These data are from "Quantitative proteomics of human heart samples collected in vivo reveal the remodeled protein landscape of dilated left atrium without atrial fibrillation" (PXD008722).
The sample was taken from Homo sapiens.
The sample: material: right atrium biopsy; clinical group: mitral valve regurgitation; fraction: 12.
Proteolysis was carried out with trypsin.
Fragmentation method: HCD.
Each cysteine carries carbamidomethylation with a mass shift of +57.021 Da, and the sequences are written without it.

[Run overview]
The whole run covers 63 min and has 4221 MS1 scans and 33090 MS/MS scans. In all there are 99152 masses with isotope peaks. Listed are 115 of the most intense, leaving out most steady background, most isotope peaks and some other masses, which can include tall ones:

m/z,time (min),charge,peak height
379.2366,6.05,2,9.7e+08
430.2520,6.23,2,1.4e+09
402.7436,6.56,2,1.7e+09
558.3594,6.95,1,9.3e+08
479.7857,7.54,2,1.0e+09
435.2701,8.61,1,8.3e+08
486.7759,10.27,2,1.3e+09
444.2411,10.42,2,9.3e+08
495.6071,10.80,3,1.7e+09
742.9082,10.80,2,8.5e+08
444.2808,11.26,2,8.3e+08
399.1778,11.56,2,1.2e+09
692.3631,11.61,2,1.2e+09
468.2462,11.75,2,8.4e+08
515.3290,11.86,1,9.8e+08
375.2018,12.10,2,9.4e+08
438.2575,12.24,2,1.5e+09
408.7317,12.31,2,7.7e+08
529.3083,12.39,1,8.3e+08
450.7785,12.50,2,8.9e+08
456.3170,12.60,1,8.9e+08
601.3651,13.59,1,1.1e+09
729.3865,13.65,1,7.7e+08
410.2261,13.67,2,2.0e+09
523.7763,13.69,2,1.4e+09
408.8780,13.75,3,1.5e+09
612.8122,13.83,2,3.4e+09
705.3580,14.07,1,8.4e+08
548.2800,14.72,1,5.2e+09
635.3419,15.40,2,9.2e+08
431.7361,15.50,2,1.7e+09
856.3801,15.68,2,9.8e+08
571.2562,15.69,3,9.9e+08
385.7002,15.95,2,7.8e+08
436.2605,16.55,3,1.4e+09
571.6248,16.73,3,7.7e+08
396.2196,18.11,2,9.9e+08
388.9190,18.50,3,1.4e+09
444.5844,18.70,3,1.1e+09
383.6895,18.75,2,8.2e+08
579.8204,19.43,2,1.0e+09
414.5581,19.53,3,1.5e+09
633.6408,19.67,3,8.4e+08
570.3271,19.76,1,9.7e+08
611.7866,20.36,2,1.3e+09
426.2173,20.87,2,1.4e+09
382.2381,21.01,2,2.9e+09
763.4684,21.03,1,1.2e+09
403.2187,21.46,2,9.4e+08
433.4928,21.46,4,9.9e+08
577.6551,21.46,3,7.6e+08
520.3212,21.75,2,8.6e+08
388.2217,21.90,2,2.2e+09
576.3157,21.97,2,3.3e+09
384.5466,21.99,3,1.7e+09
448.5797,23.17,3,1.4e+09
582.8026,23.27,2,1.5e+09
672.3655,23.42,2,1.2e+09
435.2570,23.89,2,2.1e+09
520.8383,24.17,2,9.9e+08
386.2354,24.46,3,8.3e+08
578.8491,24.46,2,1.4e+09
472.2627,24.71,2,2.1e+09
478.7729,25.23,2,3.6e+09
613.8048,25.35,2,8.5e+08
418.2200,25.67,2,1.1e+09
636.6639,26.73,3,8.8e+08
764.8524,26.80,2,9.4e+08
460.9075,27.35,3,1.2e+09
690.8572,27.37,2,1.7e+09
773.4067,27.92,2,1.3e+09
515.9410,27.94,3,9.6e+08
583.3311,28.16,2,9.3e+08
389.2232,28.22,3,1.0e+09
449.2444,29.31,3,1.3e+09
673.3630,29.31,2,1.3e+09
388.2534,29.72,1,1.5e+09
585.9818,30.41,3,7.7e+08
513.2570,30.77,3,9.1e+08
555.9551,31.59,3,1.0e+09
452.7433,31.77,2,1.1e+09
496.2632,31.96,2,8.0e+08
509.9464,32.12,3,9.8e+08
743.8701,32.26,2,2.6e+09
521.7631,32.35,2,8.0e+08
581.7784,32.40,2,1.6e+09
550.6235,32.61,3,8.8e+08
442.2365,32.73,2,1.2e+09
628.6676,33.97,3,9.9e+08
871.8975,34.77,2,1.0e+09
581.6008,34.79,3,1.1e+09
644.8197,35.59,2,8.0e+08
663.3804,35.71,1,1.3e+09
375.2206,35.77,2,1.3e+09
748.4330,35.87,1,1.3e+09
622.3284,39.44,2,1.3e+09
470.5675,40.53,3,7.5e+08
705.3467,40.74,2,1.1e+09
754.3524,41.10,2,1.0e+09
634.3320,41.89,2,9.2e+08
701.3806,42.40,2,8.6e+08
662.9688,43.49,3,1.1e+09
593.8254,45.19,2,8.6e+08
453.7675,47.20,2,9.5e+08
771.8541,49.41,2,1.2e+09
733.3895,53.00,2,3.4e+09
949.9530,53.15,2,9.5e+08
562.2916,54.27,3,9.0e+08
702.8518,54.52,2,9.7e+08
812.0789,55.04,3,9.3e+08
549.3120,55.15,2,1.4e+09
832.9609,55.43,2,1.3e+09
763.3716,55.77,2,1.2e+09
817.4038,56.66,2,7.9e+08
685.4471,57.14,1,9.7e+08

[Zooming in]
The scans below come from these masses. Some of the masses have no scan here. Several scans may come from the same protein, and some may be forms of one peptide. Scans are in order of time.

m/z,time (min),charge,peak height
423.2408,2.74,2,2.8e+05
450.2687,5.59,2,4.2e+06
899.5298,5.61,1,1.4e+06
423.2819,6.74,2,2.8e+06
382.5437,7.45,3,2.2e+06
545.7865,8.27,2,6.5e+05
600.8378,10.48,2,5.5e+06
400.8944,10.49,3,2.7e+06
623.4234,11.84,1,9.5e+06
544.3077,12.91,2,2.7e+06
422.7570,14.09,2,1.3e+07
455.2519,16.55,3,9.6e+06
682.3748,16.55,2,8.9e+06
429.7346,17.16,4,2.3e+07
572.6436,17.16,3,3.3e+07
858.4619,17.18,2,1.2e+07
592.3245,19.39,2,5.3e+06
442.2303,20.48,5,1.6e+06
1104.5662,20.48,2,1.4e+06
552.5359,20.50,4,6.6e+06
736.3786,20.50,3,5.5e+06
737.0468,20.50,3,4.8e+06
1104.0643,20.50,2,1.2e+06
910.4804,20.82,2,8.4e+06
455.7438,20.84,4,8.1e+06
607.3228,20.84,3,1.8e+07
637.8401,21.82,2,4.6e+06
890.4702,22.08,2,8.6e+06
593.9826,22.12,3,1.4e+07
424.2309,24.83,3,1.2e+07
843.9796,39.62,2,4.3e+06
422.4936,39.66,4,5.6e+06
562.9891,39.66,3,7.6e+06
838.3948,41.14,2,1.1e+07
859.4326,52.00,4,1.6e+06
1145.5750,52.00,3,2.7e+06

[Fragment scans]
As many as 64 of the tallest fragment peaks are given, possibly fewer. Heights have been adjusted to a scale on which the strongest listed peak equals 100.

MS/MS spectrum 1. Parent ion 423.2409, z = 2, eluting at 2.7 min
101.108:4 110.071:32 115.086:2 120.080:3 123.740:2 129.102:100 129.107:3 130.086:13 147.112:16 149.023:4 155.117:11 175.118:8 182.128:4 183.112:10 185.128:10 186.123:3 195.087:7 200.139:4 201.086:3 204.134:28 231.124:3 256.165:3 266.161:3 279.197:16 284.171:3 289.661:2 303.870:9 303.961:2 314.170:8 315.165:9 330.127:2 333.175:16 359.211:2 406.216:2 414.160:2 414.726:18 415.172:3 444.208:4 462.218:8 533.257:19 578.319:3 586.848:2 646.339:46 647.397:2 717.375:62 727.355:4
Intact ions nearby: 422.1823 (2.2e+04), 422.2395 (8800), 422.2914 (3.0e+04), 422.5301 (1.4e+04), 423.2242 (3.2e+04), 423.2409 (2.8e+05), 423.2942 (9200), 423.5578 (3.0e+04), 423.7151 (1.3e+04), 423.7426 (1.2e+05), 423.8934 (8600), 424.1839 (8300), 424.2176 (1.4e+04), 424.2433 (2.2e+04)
Candidates:
- KALAEEGK 99%
Fragment annotation:
mz,ion
101.108,a1
129.102,y1-H2O
130.086,y1-NH3
147.112,y1
182.128,b2-H2O
183.112,b2-NH3
185.128,int. AL
186.123,y2-H2O
200.139,b2
201.086,int. AE
204.134,y2
256.165,int. ALA
314.170,int. LAE
315.165,y3-H2O
330.127,int. AEE
333.175,y3
414.726,prec-NH3^2
444.208,y4-H2O
462.218,y4
533.257,y5
646.339,y6
717.375,y7

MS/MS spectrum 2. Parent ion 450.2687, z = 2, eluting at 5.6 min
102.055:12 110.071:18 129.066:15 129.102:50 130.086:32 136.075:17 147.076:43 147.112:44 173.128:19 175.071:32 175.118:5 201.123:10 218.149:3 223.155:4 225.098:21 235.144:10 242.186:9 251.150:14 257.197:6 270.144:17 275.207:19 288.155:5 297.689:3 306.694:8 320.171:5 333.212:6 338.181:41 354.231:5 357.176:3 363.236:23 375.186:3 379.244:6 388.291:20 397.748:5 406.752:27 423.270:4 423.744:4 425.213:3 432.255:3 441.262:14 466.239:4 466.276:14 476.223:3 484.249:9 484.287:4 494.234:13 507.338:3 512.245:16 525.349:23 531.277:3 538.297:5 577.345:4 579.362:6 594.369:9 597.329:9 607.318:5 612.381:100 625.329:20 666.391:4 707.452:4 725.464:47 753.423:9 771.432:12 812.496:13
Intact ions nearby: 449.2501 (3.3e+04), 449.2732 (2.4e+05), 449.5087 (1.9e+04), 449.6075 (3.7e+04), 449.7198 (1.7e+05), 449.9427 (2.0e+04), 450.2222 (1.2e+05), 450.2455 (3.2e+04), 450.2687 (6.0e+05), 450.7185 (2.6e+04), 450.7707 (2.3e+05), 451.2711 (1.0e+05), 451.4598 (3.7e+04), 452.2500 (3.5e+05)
Candidates:
- SSISHLKK 99%
Fragment annotation:
mz,ion
110.071,immonium H
129.102,y1-H2O
130.086,y1-NH3
147.076,a2
147.112,y1
173.128,int. SI-CO
175.071,b2
201.123,int. SI
223.155,int. HL-CO
225.098,int. SH
242.186,int. LK
251.150,int. HL
257.197,y2-H2O
270.144,b3-H2O
275.207,y2
288.155,b3
297.689,y5-H2O^2
306.694,y5^2
320.171,int. ISH-H2O
338.181,int. ISH
354.231,y6-H2O^2
357.176,b4-H2O
363.236,y6^2
375.186,b4
379.244,int. HLK
388.291,y3
397.748,y7-H2O^2
406.752,y7^2
425.213,int. SISH
441.262,prec-H2O^2
466.276,int. SHLK
484.249,a5
494.234,b5-H2O
507.338,y4-H2O
512.245,b5
525.349,y4
594.369,y5-H2O
597.329,a6
607.318,b6-H2O
612.381,y5
625.329,b6
707.452,y6-H2O
725.464,y6
753.423,b7
812.496,y7

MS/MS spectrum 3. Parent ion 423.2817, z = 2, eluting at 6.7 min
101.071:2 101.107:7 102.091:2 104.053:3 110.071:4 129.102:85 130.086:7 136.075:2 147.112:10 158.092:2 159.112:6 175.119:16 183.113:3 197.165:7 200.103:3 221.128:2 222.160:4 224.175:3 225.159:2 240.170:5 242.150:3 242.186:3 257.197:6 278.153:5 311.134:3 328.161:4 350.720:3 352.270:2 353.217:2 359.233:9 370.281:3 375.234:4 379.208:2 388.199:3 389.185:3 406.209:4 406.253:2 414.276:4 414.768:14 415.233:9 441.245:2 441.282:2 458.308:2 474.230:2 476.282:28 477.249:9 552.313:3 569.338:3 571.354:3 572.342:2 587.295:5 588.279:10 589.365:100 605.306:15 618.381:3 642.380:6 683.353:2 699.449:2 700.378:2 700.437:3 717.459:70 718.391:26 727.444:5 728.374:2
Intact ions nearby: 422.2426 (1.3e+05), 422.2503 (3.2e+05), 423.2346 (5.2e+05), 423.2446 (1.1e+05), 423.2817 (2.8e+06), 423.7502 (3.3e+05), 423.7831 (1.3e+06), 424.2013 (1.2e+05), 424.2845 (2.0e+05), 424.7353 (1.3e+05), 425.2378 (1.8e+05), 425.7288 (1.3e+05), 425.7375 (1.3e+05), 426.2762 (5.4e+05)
Candidates:
- KKLTSLR 99%
Fragment annotation:
mz,ion
101.107,a1
158.092,y1-NH3
175.119,y1
240.170,b2-NH3
242.186,int. KL
257.197,b2
350.720,y6-NH3^2
352.270,b3-H2O
359.233,y6^2
370.281,b3
375.234,y3
414.276,prec-H2O^2
414.768,prec-NH3^2
476.282,y4
571.354,y5-H2O
572.342,y5-NH3
589.365,y5
699.449,y6-H2O
700.437,y6-NH3
717.459,y6

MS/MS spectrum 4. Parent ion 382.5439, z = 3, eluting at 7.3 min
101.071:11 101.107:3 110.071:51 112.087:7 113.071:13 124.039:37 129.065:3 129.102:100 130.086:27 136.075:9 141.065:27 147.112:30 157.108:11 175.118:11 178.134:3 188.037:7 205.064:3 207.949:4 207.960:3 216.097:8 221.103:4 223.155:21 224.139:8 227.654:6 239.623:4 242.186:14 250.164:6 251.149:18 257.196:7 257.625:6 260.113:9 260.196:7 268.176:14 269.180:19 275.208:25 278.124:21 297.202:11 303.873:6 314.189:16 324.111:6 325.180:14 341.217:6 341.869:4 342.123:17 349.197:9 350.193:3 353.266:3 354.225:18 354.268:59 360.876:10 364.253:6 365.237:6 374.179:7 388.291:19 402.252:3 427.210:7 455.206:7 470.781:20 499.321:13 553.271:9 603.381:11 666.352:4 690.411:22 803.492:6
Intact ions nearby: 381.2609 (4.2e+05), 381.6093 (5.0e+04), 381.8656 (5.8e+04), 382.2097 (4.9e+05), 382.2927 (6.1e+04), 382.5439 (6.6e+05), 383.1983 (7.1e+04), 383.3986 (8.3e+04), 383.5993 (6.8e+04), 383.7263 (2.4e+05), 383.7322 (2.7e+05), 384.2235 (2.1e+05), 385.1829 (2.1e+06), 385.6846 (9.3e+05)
Candidates:
- GM[Oxidation]HISSQIKK via the M+1 peak 99%
Fragment annotation:
mz,ion
101.071,immonium Q
101.107,immonium K
110.071,immonium H
129.102,y1-H2O
130.086,y1-NH3
141.065,b2-CH4SO
147.112,y1
205.064,b2
250.164,y4-NH3^2
257.196,y2-H2O
275.208,y2
278.124,b3-CH4SO
314.189,y8^3
324.111,b3-H2O
342.123,b3
360.876,prec-CH4SO^3
388.291,y3
402.252,y7^2
427.210,a4
455.206,b4
470.781,y8^2
499.321,y4-NH3
603.381,y5
690.411,y6
803.492,y7

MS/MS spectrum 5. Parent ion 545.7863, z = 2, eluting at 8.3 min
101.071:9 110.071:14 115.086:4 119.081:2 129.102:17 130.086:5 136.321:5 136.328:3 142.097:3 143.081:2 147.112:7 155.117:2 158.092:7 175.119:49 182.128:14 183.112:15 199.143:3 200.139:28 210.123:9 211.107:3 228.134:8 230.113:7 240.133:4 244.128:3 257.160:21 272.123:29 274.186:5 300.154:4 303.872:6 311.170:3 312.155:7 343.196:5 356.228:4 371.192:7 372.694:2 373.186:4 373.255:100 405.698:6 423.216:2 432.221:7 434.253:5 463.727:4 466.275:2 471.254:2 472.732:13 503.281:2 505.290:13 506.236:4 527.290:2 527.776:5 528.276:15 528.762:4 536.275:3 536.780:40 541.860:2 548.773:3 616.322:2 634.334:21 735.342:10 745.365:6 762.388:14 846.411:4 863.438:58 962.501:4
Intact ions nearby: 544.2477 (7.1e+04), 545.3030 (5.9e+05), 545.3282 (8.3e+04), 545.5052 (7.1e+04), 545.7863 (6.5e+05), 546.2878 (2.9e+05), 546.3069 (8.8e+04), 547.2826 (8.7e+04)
Candidates:
- QVTQEAMRK 99%
Fragment annotation:
mz,ion
101.071,a1
129.102,y1-H2O
130.086,y1-NH3
147.112,y1
200.139,a2
210.123,b2-H2O
211.107,b2-NH3
228.134,b2
230.113,int. TQ
311.170,b3-H2O
312.155,b3-NH3
372.694,y6-H2O^2
373.186,y6-NH3^2
423.216,y7-H2O^2
432.221,y7^2
434.253,y3
463.727,b8-H2O^2
472.732,b8^2
505.290,y4
536.780,prec-H2O^2
616.322,y5-H2O
634.334,y5
745.365,y6-NH3
762.388,y6
846.411,y7-NH3
863.438,y7
962.501,y8

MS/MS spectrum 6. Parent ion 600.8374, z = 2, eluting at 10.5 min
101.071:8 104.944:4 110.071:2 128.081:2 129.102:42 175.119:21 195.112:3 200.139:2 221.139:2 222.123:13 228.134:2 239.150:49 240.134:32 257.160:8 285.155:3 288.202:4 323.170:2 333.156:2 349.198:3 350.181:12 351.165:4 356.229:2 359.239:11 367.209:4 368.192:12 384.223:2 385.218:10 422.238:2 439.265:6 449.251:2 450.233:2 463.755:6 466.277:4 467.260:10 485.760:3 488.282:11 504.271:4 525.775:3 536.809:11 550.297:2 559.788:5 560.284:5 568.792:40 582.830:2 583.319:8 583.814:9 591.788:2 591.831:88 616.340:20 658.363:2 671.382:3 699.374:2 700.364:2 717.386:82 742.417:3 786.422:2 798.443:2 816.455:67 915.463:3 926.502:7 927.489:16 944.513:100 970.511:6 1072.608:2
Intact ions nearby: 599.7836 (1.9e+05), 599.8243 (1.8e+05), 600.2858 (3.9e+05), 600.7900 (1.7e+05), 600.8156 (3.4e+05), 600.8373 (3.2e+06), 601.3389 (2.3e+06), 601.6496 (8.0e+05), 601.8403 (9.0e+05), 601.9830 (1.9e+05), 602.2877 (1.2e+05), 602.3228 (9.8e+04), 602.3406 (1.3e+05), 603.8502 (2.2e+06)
Candidates:
- QKQVTQEAIR 99%
Fragment annotation:
mz,ion
101.071,a1
175.119,y1
200.139,int. QV-CO
228.134,int. QV
239.150,b2-H2O
240.134,b2-NH3
257.160,b2
288.202,y2
356.229,int. KQV
359.239,y3
367.209,b3-H2O
368.192,b3-NH3
385.218,b3
463.755,y8-H2O^2
466.277,b4-H2O
467.260,b4-NH3
488.282,y4
536.809,y9^2
591.831,prec-H2O^2
616.340,y5
699.374,y6-H2O
700.364,y6-NH3
717.386,y6
798.443,y7-H2O
816.455,y7
926.502,y8-H2O
927.489,y8-NH3
944.513,y8
1072.608,y9

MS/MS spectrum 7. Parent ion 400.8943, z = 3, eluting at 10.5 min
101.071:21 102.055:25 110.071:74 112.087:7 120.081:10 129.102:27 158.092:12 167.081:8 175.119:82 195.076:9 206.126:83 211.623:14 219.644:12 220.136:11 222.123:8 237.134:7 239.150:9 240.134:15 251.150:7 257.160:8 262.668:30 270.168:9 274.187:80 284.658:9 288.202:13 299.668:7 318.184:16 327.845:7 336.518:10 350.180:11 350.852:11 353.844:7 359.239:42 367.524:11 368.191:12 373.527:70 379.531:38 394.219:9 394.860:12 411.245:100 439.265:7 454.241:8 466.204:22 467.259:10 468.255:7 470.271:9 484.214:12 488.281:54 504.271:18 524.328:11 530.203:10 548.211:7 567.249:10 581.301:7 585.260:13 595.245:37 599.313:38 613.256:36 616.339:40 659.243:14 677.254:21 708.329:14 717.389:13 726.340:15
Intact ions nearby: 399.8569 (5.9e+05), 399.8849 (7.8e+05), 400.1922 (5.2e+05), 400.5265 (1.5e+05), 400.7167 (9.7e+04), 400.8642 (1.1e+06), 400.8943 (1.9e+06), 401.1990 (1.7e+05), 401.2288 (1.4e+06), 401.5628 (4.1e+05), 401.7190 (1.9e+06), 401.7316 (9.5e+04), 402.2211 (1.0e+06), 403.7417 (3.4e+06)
The same neutral mass as scan 6, in a different charge state and at about the same time. Shared peaks include scan 6's b2, y1, y2, y3, y4, y5 and y6.
Candidates:
- QKQVTQEAIR 99%
Fragment annotation:
mz,ion
101.071,a1
102.055,immonium E
112.087,immonium R-NH3
120.081,b2-H2O^2
158.092,y1-NH3
175.119,y1
239.150,b2-H2O
240.134,b2-NH3
257.160,b2
284.658,b5-NH3^2
288.202,y2
299.668,y5-H2O^2
359.239,y3
368.191,b3-NH3
467.259,b4-NH3
470.271,y4-H2O
488.281,y4
599.313,y5-NH3
616.339,y5
717.389,y6
Another precursor seems to contribute: EM[Oxidation]RDELHVR/3 at m/z 400.86, with y2 274.187, y3 411.245, y4 524.328, b4 548.211, b5 677.254

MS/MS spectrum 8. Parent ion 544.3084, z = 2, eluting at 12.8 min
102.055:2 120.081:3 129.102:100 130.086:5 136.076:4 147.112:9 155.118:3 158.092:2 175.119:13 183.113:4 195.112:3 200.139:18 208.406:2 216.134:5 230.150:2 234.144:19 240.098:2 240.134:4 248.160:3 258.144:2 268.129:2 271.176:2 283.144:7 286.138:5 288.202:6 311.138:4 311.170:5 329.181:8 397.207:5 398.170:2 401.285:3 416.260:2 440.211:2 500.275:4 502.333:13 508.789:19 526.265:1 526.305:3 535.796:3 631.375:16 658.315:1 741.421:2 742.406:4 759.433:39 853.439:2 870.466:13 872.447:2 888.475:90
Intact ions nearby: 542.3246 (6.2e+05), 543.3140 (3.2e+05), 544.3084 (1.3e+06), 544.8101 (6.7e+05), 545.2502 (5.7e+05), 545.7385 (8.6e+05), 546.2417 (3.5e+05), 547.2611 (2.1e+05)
Candidates:
- AKEQETILR 99%
Fragment annotation:
mz,ion
102.055,immonium E
158.092,y1-NH3
175.119,y1
183.113,b2-NH3
200.139,b2
230.150,int. KE-CO
240.134,int. KE-H2O
258.144,int. KE
271.176,y2-NH3
288.202,y2
311.170,b3-H2O
329.181,b3
401.285,y3
440.211,b4-NH3
500.275,y8-NH3^2
502.333,y4
508.789,y8^2
535.796,prec-NH3^2
631.375,y5
741.421,y6-H2O
742.406,y6-NH3
759.433,y6
870.466,y7-H2O
888.475,y7

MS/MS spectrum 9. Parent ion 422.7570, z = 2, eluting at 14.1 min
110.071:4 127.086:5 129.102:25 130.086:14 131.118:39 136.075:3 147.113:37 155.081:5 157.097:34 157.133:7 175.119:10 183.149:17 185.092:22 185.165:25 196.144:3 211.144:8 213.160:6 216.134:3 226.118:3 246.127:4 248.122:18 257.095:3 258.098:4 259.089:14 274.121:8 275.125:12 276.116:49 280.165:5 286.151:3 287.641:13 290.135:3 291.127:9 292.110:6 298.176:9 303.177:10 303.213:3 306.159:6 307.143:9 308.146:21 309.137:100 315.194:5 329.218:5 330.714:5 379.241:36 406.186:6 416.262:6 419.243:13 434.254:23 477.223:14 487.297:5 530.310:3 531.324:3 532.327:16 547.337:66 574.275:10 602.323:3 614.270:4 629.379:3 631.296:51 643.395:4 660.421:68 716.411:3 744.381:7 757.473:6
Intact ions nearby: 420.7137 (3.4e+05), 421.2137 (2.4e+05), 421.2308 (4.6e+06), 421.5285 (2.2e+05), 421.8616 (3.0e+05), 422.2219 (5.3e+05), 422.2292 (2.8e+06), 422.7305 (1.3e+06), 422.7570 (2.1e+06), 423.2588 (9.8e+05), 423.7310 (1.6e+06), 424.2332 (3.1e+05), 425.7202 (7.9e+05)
Candidates:
- SPLLMRK 99%
Fragment annotation:
mz,ion
129.102,y1-H2O
130.086,y1-NH3
147.113,y1
157.097,a2
185.092,b2
280.165,b3-H2O
298.176,b3
303.213,y2
330.714,y5^2
379.241,y6^2
434.254,y3
530.310,y4-NH3
547.337,y4
643.395,y5-NH3
660.421,y5
757.473,y6

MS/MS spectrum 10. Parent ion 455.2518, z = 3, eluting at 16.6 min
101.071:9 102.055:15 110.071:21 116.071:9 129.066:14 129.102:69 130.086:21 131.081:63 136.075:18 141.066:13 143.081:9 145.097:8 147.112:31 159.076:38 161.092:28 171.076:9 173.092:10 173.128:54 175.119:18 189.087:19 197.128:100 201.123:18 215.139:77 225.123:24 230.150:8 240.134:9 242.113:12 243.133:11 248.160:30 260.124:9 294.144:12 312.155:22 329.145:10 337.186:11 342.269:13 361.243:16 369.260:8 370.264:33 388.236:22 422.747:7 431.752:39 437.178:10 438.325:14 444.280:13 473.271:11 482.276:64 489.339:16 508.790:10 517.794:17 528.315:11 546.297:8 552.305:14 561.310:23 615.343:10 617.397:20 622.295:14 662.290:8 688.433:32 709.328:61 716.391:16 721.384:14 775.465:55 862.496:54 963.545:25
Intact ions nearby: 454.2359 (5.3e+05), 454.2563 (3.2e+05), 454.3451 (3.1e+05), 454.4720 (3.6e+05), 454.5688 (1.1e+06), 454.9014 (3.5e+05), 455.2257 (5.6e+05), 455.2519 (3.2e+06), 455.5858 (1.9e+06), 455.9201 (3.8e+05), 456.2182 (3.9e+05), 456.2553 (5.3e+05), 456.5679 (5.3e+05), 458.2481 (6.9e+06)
Candidates:
- ELSATSSAQKITK 99%
Fragment annotation:
mz,ion
101.071,immonium Q
102.055,a1
116.071,y2-NH3^2
129.102,y1-H2O
130.086,y1-NH3
131.081,int. SA-CO
141.066,int. SA-H2O
145.097,int. AT-CO
147.112,y1
159.076,int. SA
161.092,int. TS-CO
171.076,int. TS-H2O
173.092,int. AT
173.128,int. LS-CO
189.087,int. TS
201.123,int. LS
215.139,a2
225.123,b2-H2O
230.150,y2-H2O
242.113,int. SAT-H2O
243.133,b2
248.160,y2
260.124,int. SAT
312.155,b3-H2O
361.243,y3
388.236,y7^2
422.747,y8-H2O^2
431.752,y8^2
473.271,y9-H2O^2
482.276,y9^2
489.339,y4
508.790,y10-H2O^2
517.794,y10^2
552.305,y11-H2O^2
561.310,y11^2
617.397,y5
688.433,y6
775.465,y7
862.496,y8
963.545,y9

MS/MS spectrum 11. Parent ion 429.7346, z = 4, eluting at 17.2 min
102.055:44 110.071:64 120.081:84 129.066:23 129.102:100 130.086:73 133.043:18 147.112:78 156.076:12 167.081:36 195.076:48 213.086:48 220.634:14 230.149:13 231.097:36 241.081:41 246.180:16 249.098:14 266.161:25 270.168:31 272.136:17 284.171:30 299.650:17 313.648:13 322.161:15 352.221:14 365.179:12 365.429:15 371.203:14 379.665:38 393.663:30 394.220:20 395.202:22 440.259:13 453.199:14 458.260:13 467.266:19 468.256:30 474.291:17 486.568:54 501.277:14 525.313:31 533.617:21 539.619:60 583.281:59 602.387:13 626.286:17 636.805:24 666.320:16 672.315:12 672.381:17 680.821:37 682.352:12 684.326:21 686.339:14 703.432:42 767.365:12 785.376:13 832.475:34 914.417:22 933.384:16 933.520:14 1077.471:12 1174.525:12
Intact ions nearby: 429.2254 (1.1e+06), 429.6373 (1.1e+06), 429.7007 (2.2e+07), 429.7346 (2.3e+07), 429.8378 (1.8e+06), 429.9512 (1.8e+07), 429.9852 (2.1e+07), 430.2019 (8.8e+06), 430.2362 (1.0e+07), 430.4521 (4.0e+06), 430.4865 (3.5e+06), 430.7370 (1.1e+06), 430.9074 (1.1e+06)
Candidates:
- VDRPVDTTETKEVVK 99%
Fragment annotation:
mz,ion
102.055,immonium E
129.102,y1-H2O
130.086,y1-NH3
147.112,y1
246.180,y2
352.221,y6^2
371.203,b3
440.259,a4
458.260,y8-H2O^2
467.266,y8^2
468.256,b4
474.291,y4
501.277,y13^3
539.619,y14^3
602.387,y5
682.352,b6
686.339,b12^2
703.432,y6
832.475,y7
933.520,y8

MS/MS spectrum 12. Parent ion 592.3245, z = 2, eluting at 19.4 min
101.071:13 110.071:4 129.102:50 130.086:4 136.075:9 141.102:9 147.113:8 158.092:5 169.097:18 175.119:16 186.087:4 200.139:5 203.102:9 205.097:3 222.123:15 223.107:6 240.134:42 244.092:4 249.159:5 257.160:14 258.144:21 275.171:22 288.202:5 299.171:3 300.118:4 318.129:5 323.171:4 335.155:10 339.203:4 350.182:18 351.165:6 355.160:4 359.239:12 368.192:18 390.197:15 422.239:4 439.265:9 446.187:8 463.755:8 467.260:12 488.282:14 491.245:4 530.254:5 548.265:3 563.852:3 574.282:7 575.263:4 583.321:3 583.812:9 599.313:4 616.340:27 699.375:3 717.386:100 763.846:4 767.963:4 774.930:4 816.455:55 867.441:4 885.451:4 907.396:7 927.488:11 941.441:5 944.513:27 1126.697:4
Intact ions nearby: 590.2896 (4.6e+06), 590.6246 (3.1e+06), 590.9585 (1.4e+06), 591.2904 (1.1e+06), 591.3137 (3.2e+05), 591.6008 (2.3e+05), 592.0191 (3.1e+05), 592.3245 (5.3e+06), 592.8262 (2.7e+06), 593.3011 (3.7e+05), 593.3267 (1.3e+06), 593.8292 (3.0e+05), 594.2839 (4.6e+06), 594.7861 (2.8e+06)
Against scan 6, the neutral mass is about 17.03 Da lighter. The peaks in common include scan 6's y1, y2, y3, y4, y5, y6, y7 and y8. Shifted by that mass: that scan's b2 to 240.134, b3 to 368.192.
Candidates:
- [Gln->pyro-Glu]-QKQVTQEAIR 99%
Fragment annotation:
mz,ion
101.071,immonium Q
158.092,y1-NH3
175.119,y1
222.123,b2-H2O
223.107,b2-NH3
240.134,b2
257.160,int. KQ
288.202,y2
350.182,b3-H2O
351.165,b3-NH3
359.239,y3
368.192,b3
439.265,a4
463.755,y8-H2O^2
467.260,b4
488.282,y4
583.321,prec-H2O^2
583.812,prec-NH3^2
599.313,y5-NH3
616.340,y5
699.375,y6-H2O
717.386,y6
816.455,y7
927.488,y8-NH3
944.513,y8

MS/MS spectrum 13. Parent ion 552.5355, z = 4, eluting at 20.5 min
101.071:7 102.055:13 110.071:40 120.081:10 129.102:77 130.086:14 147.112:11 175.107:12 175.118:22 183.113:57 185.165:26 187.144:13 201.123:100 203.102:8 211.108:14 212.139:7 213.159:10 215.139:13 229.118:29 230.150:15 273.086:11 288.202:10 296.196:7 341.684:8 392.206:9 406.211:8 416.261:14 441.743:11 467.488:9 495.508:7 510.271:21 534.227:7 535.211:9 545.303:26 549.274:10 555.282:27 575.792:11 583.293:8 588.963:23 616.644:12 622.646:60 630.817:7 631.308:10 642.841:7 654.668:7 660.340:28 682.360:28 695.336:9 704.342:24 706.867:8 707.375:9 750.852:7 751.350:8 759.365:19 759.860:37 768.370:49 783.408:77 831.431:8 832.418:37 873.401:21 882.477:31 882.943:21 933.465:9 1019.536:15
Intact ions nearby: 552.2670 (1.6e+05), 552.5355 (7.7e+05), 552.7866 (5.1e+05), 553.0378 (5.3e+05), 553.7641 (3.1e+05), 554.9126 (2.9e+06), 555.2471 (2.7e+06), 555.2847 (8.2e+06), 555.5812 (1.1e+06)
Candidates:
- EVITTKQEQMHVTHEQIR 99%
Fragment annotation:
mz,ion
101.071,immonium Q
102.055,a1
110.071,immonium H
175.107,int. TT-CO
175.118,y1
185.165,int. VI-CO
187.144,int. IT-CO
201.123,a2
203.102,int. TT
211.108,b2-H2O
212.139,int. TK-H2O
213.159,int. VI
215.139,int. IT
229.118,b2
230.150,int. TK
288.202,y2
341.684,y5^2
392.206,y6^2
416.261,y3
441.743,y7^2
495.508,y16^4
510.271,y8^2
545.303,y4
555.282,y13^3
575.792,y9^2
588.963,y14^3
622.646,y15^3
630.817,y10-H2O^2
631.308,y10-NH3^2
660.340,y16^3
682.360,y5
695.336,y11-H2O^2
704.342,y11^2
759.365,y12-H2O^2
759.860,y12-NH3^2
768.370,y12^2
783.408,y6
832.418,y13^2
882.477,y7
882.943,y14^2
933.465,y15^2
1019.536,y8

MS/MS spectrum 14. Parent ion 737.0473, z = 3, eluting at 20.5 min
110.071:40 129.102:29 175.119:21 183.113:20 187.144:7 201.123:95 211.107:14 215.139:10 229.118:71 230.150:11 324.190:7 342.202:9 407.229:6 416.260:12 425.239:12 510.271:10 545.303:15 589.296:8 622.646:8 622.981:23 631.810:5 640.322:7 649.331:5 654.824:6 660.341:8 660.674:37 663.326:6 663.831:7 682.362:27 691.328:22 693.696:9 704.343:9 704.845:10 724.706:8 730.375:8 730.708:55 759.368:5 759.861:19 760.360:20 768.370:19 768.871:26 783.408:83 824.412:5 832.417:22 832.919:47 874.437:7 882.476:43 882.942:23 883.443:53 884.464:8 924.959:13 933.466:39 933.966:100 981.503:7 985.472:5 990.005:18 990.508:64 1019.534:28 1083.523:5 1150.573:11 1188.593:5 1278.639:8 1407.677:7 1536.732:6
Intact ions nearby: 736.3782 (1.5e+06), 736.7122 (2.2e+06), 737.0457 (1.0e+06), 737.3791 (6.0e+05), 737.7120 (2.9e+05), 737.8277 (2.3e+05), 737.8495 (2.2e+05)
Candidates:
- EVITTKQEQMHVTHEQIR via the M+2 peak 99%
Fragment annotation:
mz,ion
110.071,immonium H
175.119,y1
187.144,int. IT-CO
201.123,a2
211.107,b2-H2O
215.139,int. IT
229.118,b2
230.150,int. TK
324.190,b3-H2O
342.202,b3
416.260,y3
425.239,b4-H2O
510.271,y8^2
545.303,y4
622.646,y15^3
622.981,y15^3 13C
660.341,y16^3
660.674,y16^3 13C
663.326,b11^2
663.831,b11^2 13C
682.362,y5
704.343,y11^2
704.845,y11^2 13C
730.375,prec-H2O^3
730.708,prec-NH3^3
759.368,y12-H2O^2
759.861,y12-NH3^2
760.360,y12-NH3^2 13C
768.370,y12^2
768.871,y12^2 13C
783.408,y6
832.417,y13^2
832.919,y13^2 13C
882.476,y7
882.942,y14^2
883.443,y14^2 13C
924.959,y15-NH3^2
933.466,y15^2
933.966,y15^2 13C
981.503,y16-NH3^2
990.005,y16^2
990.508,y16^2 13C
1019.534,y8
1150.573,y9
1188.593,b10
1278.639,y10
1407.677,y11

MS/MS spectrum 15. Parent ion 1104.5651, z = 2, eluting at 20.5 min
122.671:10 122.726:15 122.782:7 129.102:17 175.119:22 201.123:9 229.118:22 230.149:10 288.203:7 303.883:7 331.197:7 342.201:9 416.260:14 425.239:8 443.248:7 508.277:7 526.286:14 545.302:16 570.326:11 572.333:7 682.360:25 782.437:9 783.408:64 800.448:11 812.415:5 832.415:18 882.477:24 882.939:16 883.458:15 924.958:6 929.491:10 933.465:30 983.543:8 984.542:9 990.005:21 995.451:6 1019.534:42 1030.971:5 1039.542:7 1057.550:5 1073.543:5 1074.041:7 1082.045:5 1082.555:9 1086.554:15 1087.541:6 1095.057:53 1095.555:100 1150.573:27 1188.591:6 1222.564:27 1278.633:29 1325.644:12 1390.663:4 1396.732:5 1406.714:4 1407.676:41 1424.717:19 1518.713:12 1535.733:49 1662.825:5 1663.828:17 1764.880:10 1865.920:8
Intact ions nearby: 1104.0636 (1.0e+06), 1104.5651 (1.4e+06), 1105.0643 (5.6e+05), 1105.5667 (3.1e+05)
Candidates:
- EVITTKQEQMHVTHEQIR via the M+1 peak 99%
Fragment annotation:
mz,ion
175.119,y1
201.123,a2
229.118,b2
230.149,int. TK
288.203,y2
331.197,int. TTK
342.201,b3
416.260,y3
425.239,b4-H2O
443.248,b4
526.286,b5-H2O
545.302,y4
682.360,y5
782.437,b7-H2O
783.408,y6
800.448,b7
832.415,y13^2
882.477,y7
882.939,y14^2
924.958,y15-NH3^2
929.491,b8
933.465,y15^2
990.005,y16^2
1019.534,y8
1039.542,y17^2
1057.550,b9
1095.057,prec-H2O^2
1095.555,prec-NH3^2
1150.573,y9
1188.591,b10
1278.633,y10
1325.644,b11
1406.714,b12-H2O
1407.676,y11
1424.717,b12
1518.713,y12-NH3
1535.733,y12
1662.825,b14
1663.828,y13
1764.880,y14
1865.920,y15

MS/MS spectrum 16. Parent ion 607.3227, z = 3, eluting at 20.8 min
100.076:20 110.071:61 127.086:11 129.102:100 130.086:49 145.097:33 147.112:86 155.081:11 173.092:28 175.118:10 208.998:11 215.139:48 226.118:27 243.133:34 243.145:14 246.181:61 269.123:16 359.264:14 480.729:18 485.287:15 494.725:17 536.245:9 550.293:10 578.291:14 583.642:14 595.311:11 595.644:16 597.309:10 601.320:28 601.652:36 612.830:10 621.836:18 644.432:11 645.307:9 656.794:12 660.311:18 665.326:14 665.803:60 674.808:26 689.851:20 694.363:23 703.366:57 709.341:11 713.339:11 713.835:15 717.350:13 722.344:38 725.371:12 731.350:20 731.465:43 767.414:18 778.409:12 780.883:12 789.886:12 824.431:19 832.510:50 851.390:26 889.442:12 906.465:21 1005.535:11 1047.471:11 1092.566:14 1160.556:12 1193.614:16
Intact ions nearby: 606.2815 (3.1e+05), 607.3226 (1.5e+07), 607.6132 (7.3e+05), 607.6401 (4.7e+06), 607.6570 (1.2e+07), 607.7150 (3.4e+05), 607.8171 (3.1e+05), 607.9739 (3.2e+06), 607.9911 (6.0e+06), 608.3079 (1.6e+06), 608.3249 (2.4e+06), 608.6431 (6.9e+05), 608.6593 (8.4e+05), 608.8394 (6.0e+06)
Candidates:
- ATNKYGTDHTSATLIVK 99%
Fragment annotation:
mz,ion
110.071,immonium H
129.102,y1-H2O
130.086,y1-NH3
145.097,a2
147.112,y1
155.081,b2-H2O
173.092,b2
215.139,int. TL
243.145,int. NK
246.181,y2
269.123,b3-H2O
359.264,y3
485.287,y9^2
494.725,b9^2
536.245,b10-H2O^2
550.293,a5
578.291,b5
583.642,y16^3
601.320,prec-H2O^3
601.652,prec-NH3^3
612.830,y12-H2O^2
621.836,y12^2
644.432,y6
665.803,b13-H2O^2
674.808,b13^2
694.363,y13-H2O^2
703.366,y13^2
722.344,b14-H2O^2
731.350,b14^2
731.465,y7
767.414,y14^2
824.431,y15^2
832.510,y8
851.390,b8
Another precursor seems to contribute: LEEAGGATSVQIEM[Oxidation]NKK/3 at m/z 607.64, with b2 243.133, y5 665.326, y6 778.409, y7 906.465, y8 1005.535, y9 1092.566, y10 1193.614

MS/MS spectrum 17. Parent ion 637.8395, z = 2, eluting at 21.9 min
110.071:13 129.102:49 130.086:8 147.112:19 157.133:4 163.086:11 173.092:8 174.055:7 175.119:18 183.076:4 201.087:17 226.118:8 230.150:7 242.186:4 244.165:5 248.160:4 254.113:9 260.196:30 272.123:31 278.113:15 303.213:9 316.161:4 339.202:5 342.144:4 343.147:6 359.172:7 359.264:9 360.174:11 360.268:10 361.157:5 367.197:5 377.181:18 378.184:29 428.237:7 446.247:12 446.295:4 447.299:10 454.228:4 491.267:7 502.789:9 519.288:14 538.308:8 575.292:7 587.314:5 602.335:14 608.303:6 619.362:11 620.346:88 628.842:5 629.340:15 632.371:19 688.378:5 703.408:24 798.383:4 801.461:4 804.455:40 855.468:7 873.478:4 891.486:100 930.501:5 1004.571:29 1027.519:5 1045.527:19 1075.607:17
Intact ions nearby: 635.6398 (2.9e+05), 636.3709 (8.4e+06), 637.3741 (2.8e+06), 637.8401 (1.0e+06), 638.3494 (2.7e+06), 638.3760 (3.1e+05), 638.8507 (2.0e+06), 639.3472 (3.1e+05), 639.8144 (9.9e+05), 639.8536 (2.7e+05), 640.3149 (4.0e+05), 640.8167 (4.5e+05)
Candidates:
- TKDELLHW[Trp->Kynurenin]TK 40%
Fragment annotation:
mz,ion
110.071,immonium H
129.102,y1-H2O
130.086,y1-NH3
147.112,y1
230.150,b2
248.160,y2
575.292,y4
688.378,y5
801.461,y6
930.501,y7
1027.519,b8
1045.527,y8

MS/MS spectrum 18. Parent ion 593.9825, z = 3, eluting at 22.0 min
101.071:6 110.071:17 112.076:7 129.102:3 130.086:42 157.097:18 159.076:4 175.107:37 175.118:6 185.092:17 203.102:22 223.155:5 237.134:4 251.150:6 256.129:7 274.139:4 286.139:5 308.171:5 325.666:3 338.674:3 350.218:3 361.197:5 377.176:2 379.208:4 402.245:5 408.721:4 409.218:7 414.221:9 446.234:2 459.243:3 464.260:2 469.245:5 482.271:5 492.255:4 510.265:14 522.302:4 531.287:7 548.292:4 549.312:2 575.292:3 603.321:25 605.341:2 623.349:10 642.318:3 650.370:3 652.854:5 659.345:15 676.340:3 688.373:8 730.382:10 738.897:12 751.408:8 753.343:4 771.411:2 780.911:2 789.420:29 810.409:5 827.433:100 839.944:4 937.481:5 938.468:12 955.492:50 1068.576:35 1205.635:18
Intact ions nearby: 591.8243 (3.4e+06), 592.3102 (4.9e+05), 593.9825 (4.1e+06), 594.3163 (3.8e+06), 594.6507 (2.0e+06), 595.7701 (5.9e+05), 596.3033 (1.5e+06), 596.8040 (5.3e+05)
Candidates:
- TTTTAVHIQPAQEQVR 99%
Fragment annotation:
mz,ion
101.071,immonium Q
110.071,immonium H
175.107,a2
175.118,y1
185.092,b2-H2O
203.102,b2
223.155,int. HI-CO
237.134,int. VH
251.150,int. HI
256.129,int. TTA-H2O
274.139,int. TTA
286.139,b3-H2O
308.171,int. AVH
350.218,int. VHI
379.208,int. HIQ
402.245,y3
409.218,int. TAVH
414.221,y7^2
469.245,y8-H2O^2
531.287,y4
603.321,y10^2
642.318,y5-NH3
652.854,y11^2
659.345,y5
688.373,y12^2
730.382,y6
738.897,y13^2
780.911,y14-NH3^2
789.420,y14^2
810.409,y7-NH3
827.433,y7
839.944,y15^2
937.481,y8-H2O
938.468,y8-NH3
955.492,y8
1068.576,y9
1205.635,y10

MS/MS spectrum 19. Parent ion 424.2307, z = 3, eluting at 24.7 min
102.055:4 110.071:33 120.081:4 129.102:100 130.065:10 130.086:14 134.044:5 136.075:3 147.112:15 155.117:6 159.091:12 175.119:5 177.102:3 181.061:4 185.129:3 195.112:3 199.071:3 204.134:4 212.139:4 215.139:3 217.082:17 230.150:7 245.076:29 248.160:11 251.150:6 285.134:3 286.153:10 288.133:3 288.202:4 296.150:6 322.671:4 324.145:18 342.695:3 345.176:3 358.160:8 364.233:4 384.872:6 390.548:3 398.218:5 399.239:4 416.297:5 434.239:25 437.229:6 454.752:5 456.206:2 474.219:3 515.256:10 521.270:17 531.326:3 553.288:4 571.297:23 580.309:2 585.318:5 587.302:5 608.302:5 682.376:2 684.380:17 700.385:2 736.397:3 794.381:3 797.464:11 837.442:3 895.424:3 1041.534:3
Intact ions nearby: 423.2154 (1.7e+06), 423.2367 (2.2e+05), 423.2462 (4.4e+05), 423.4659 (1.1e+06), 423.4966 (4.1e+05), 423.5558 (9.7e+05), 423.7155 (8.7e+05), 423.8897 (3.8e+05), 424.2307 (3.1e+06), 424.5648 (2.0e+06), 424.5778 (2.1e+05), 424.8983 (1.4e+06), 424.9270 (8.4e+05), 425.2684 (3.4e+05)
Candidates:
- TKDELLHWTK 99%
Fragment annotation:
mz,ion
102.055,immonium E
110.071,immonium H
129.102,y1-H2O
130.086,y1-NH3
147.112,y1
159.091,immonium W
212.139,b2-H2O
217.082,int. DE-CO
230.150,b2
245.076,int. DE
248.160,y2
251.150,int. LH
286.153,y4^2
288.133,int. WT
296.150,int. HW-CO
324.145,int. HW
342.695,y5^2
345.176,b3
358.160,int. DEL
364.233,int. LLH
390.548,y9^3
399.239,y6^2
434.239,y3
437.229,int. LHW
454.752,y7-H2O^2
456.206,b4-H2O
474.219,b4
521.270,y8^2
553.288,y4-H2O
571.297,y4
585.318,y9^2
587.302,b5
682.376,b6-H2O
684.380,y5
700.385,b6
797.464,y6
837.442,b7
1041.534,y8

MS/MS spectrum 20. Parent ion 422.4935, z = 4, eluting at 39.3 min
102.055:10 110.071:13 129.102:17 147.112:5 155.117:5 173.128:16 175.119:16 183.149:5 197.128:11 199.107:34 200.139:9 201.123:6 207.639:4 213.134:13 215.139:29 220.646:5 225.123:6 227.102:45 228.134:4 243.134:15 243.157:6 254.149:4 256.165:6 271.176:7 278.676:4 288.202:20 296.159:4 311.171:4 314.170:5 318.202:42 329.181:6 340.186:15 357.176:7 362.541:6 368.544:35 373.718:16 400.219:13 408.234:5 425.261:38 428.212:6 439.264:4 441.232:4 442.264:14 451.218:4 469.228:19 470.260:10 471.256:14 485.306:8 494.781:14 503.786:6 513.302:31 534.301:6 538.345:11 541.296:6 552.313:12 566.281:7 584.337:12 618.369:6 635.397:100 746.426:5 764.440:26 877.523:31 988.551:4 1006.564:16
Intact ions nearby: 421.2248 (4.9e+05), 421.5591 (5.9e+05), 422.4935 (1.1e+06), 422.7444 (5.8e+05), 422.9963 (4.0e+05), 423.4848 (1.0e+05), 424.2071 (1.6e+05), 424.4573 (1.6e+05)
Candidates:
- AKEIAAPELEPLHLR 99%
Fragment annotation:
mz,ion
102.055,immonium E
110.071,immonium H
175.119,y1
199.107,int. PE-CO
200.139,b2
213.134,y3^2
215.139,int. EI-CO
225.123,int. EI-H2O
227.102,int. PE
243.134,int. EI
256.165,int. IAA
271.176,y2-NH3
288.202,y2
296.159,int. EIA-H2O
311.171,b3-H2O
314.170,int. EIA
318.202,y5^2
329.181,b3
340.186,int. PEL
368.544,y9^3
373.718,y6-H2O^2
408.234,y3-NH3
425.261,y3
439.264,y7^2
442.264,b4
469.228,int. PELE
485.306,a5
494.781,y8-H2O^2
503.786,y8^2
513.302,b5
538.345,y4
552.313,y9^2
566.281,int. PELEP
584.337,b6
618.369,y5-NH3
635.397,y5
746.426,y6-H2O
764.440,y6
877.523,y7
988.551,y8-H2O
1006.564,y8

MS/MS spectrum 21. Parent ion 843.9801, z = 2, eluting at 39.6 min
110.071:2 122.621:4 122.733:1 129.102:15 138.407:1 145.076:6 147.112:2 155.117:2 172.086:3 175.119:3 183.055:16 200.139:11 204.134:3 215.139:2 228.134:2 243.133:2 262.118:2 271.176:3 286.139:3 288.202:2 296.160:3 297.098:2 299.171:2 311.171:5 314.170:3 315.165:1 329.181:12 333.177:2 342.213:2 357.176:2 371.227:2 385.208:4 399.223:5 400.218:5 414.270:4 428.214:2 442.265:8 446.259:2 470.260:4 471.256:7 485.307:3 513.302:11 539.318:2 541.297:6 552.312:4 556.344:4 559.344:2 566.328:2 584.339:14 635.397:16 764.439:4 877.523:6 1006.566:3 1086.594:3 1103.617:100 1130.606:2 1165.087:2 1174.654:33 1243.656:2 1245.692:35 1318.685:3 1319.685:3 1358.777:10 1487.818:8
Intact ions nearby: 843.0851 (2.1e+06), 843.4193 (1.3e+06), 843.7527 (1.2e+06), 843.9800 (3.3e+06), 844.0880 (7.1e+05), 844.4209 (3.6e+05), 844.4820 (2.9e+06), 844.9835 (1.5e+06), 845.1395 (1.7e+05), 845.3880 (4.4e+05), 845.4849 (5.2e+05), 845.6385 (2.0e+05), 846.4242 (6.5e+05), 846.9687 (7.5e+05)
The same neutral mass as scan 20, at another charge and at about the same time. Recurring here: that scan's b6, y1, y2, y5, y6, y7, y8 and y9^2.
Candidates:
- AKEIAAPELEPLHLR 99%
Fragment annotation:
mz,ion
110.071,immonium H
175.119,y1
200.139,b2
215.139,int. EI-CO
243.133,int. EI
271.176,y2-NH3
288.202,y2
296.160,int. EIA-H2O
311.171,b3-H2O
314.170,int. EIA
329.181,b3
371.227,int. KEI
385.208,int. EIAA
414.270,a4
442.265,b4
485.307,a5
513.302,b5
552.312,y9^2
556.344,a6
566.328,b6-H2O
584.339,b6
635.397,y5
764.439,y6
877.523,y7
1006.566,y8
1086.594,y9-NH3
1103.617,y9
1174.654,y10
1245.692,y11
1358.777,y12
1487.818,y13

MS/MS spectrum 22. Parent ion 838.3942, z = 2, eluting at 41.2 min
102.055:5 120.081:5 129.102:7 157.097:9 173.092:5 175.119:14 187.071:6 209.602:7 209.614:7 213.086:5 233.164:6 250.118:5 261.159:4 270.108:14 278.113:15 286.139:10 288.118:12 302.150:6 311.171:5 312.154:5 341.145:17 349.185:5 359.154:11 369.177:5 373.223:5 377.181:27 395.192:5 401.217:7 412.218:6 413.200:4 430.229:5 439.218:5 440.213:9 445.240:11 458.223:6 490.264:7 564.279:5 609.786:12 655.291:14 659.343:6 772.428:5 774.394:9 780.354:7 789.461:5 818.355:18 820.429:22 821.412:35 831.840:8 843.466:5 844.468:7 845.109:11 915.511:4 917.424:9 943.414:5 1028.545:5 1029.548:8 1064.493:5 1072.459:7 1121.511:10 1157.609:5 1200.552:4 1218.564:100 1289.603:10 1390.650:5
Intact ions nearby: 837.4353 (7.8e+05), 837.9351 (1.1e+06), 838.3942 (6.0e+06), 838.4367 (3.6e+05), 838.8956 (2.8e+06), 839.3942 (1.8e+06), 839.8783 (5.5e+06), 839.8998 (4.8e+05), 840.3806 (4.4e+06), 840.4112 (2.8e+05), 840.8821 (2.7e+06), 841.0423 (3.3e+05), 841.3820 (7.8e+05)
Candidates:
- VGETAPGFVYSEYEK 99%
Fragment annotation:
mz,ion
102.055,immonium E
120.081,immonium F
129.102,a2
157.097,b2
270.108,int. GET-H2O
286.139,b3
288.118,int. GET
302.150,int. PGF
359.154,int. GETA
369.177,b4-H2O
401.217,int. PGFV
430.229,a5
439.218,y3
440.213,b5-H2O
458.223,b5
564.279,int. PGFVY
609.786,y10^2
655.291,y5
780.354,y14-NH3^2
818.355,y6
917.424,y7
1064.493,y8
1121.511,y9
1200.552,y10-H2O
1218.564,y10
1289.603,y11
1390.650,y12

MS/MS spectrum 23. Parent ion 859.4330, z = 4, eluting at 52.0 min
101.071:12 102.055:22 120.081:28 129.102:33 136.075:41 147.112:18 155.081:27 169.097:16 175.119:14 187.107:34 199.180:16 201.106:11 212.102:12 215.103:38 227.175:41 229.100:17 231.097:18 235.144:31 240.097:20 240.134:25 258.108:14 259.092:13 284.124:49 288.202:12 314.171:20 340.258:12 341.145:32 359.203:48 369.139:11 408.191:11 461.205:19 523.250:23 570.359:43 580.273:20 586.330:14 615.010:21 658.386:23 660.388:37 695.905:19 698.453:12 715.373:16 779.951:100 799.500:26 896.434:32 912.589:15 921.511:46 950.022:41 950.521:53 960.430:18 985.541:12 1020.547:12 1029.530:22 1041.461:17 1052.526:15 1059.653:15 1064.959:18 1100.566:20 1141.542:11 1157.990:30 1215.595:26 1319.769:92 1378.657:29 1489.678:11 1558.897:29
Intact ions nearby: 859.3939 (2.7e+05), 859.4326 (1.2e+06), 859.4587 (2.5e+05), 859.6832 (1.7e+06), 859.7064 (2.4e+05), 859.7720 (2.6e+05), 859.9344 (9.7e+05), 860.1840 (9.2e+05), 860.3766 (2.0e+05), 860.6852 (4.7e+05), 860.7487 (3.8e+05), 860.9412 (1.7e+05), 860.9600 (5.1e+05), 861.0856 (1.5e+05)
Candidates:
- DVVM[Oxidation]TDTSLTEEQAGPGEPAAPYFITKPVVQK 90%
Fragment annotation:
mz,ion
101.071,immonium Q
102.055,immonium E
120.081,immonium F
129.102,y1-H2O
136.075,immonium Y
147.112,y1
155.081,int. GP
169.097,int. PA
187.107,a2
212.102,int. GPG
215.103,b2
231.097,int. TE
240.097,int. EQ-H2O
240.134,int. PAA
258.108,int. EQ
259.092,int. EE
284.124,int. PGE
314.171,b3
341.145,int. GPGE
408.191,int. PYF
461.205,b4
523.250,int. PGEPAA
570.359,y5
660.388,y11^2
695.905,y12^2
698.453,y6
779.951,y14^2
799.500,y7
912.589,y8
921.511,y17^2
950.022,y18^2
950.521,y18^2 13C
960.430,b9-H2O
985.541,y19^2
1059.653,y9
1319.769,y11
1558.897,y14

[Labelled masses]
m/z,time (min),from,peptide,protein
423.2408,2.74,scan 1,KALAEEGK,TTN
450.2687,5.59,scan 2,SSISHLKK,a variant or close relative of TTN
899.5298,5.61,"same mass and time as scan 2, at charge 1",SSISHLKK,a variant or close relative of TTN
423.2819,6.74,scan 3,KKLTSLR,TTN
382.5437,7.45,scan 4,GM[Oxidation]HISSQIKK via the M+1 peak,TTN
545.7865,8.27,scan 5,QVTQEAMRK,a variant or close relative of TTN
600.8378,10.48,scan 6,QKQVTQEAIR,TTN
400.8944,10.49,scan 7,QKQVTQEAIR,TTN
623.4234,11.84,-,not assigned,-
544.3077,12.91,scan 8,AKEQETILR,TTN
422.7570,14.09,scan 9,SPLLMRK,TTN
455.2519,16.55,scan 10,ELSATSSAQKITK,TTN
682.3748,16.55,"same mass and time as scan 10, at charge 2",ELSATSSAQKITK,TTN
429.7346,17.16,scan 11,VDRPVDTTETKEVVK,TTN
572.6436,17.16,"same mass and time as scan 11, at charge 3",VDRPVDTTETKEVVK,TTN
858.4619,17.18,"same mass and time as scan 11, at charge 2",VDRPVDTTETKEVVK,TTN
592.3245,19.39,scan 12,[Gln->pyro-Glu]-QKQVTQEAIR,TTN
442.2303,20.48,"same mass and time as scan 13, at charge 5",EVITTKQEQMHVTHEQIR,TTN
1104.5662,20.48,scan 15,EVITTKQEQMHVTHEQIR via the M+1 peak,TTN
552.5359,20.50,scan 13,EVITTKQEQMHVTHEQIR,TTN
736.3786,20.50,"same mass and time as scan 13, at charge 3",EVITTKQEQMHVTHEQIR,TTN
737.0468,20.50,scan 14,EVITTKQEQMHVTHEQIR via the M+2 peak,TTN
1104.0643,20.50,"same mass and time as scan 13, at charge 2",EVITTKQEQMHVTHEQIR,TTN
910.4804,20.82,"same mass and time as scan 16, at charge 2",ATNKYGTDHTSATLIVK,TTN
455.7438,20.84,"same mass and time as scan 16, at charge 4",ATNKYGTDHTSATLIVK,TTN
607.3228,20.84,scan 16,ATNKYGTDHTSATLIVK,TTN
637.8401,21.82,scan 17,TKDELLHW[Trp->Kynurenin]TK (only a guess),"TTN, if the peptide is right"
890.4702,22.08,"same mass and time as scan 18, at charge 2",TTTTAVHIQPAQEQVR,TTN
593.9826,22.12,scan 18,TTTTAVHIQPAQEQVR,TTN
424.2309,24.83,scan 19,TKDELLHWTK,TTN
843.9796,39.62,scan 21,AKEIAAPELEPLHLR,TTN
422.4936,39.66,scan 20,AKEIAAPELEPLHLR,TTN
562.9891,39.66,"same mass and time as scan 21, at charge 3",AKEIAAPELEPLHLR,TTN
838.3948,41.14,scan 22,VGETAPGFVYSEYEK,TTN
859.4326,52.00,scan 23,DVVM[Oxidation]TDTSLTEEQAGPGEPAAPYFITKPVVQK,TTN
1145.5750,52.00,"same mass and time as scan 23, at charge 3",DVVM[Oxidation]TDTSLTEEQAGPGEPAAPYFITKPVVQK,TTN

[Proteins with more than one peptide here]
- Scans 1, 2, 3, 4, 5, 6, 7, 8, 9, 10, 11, 12, 13, 14, 15, 16, 18, 19, 20, 21, 22 and 23: 17 peptides of Titin (TTN, Q8WZ42) or of its close relatives. Scan 17 may belong here too.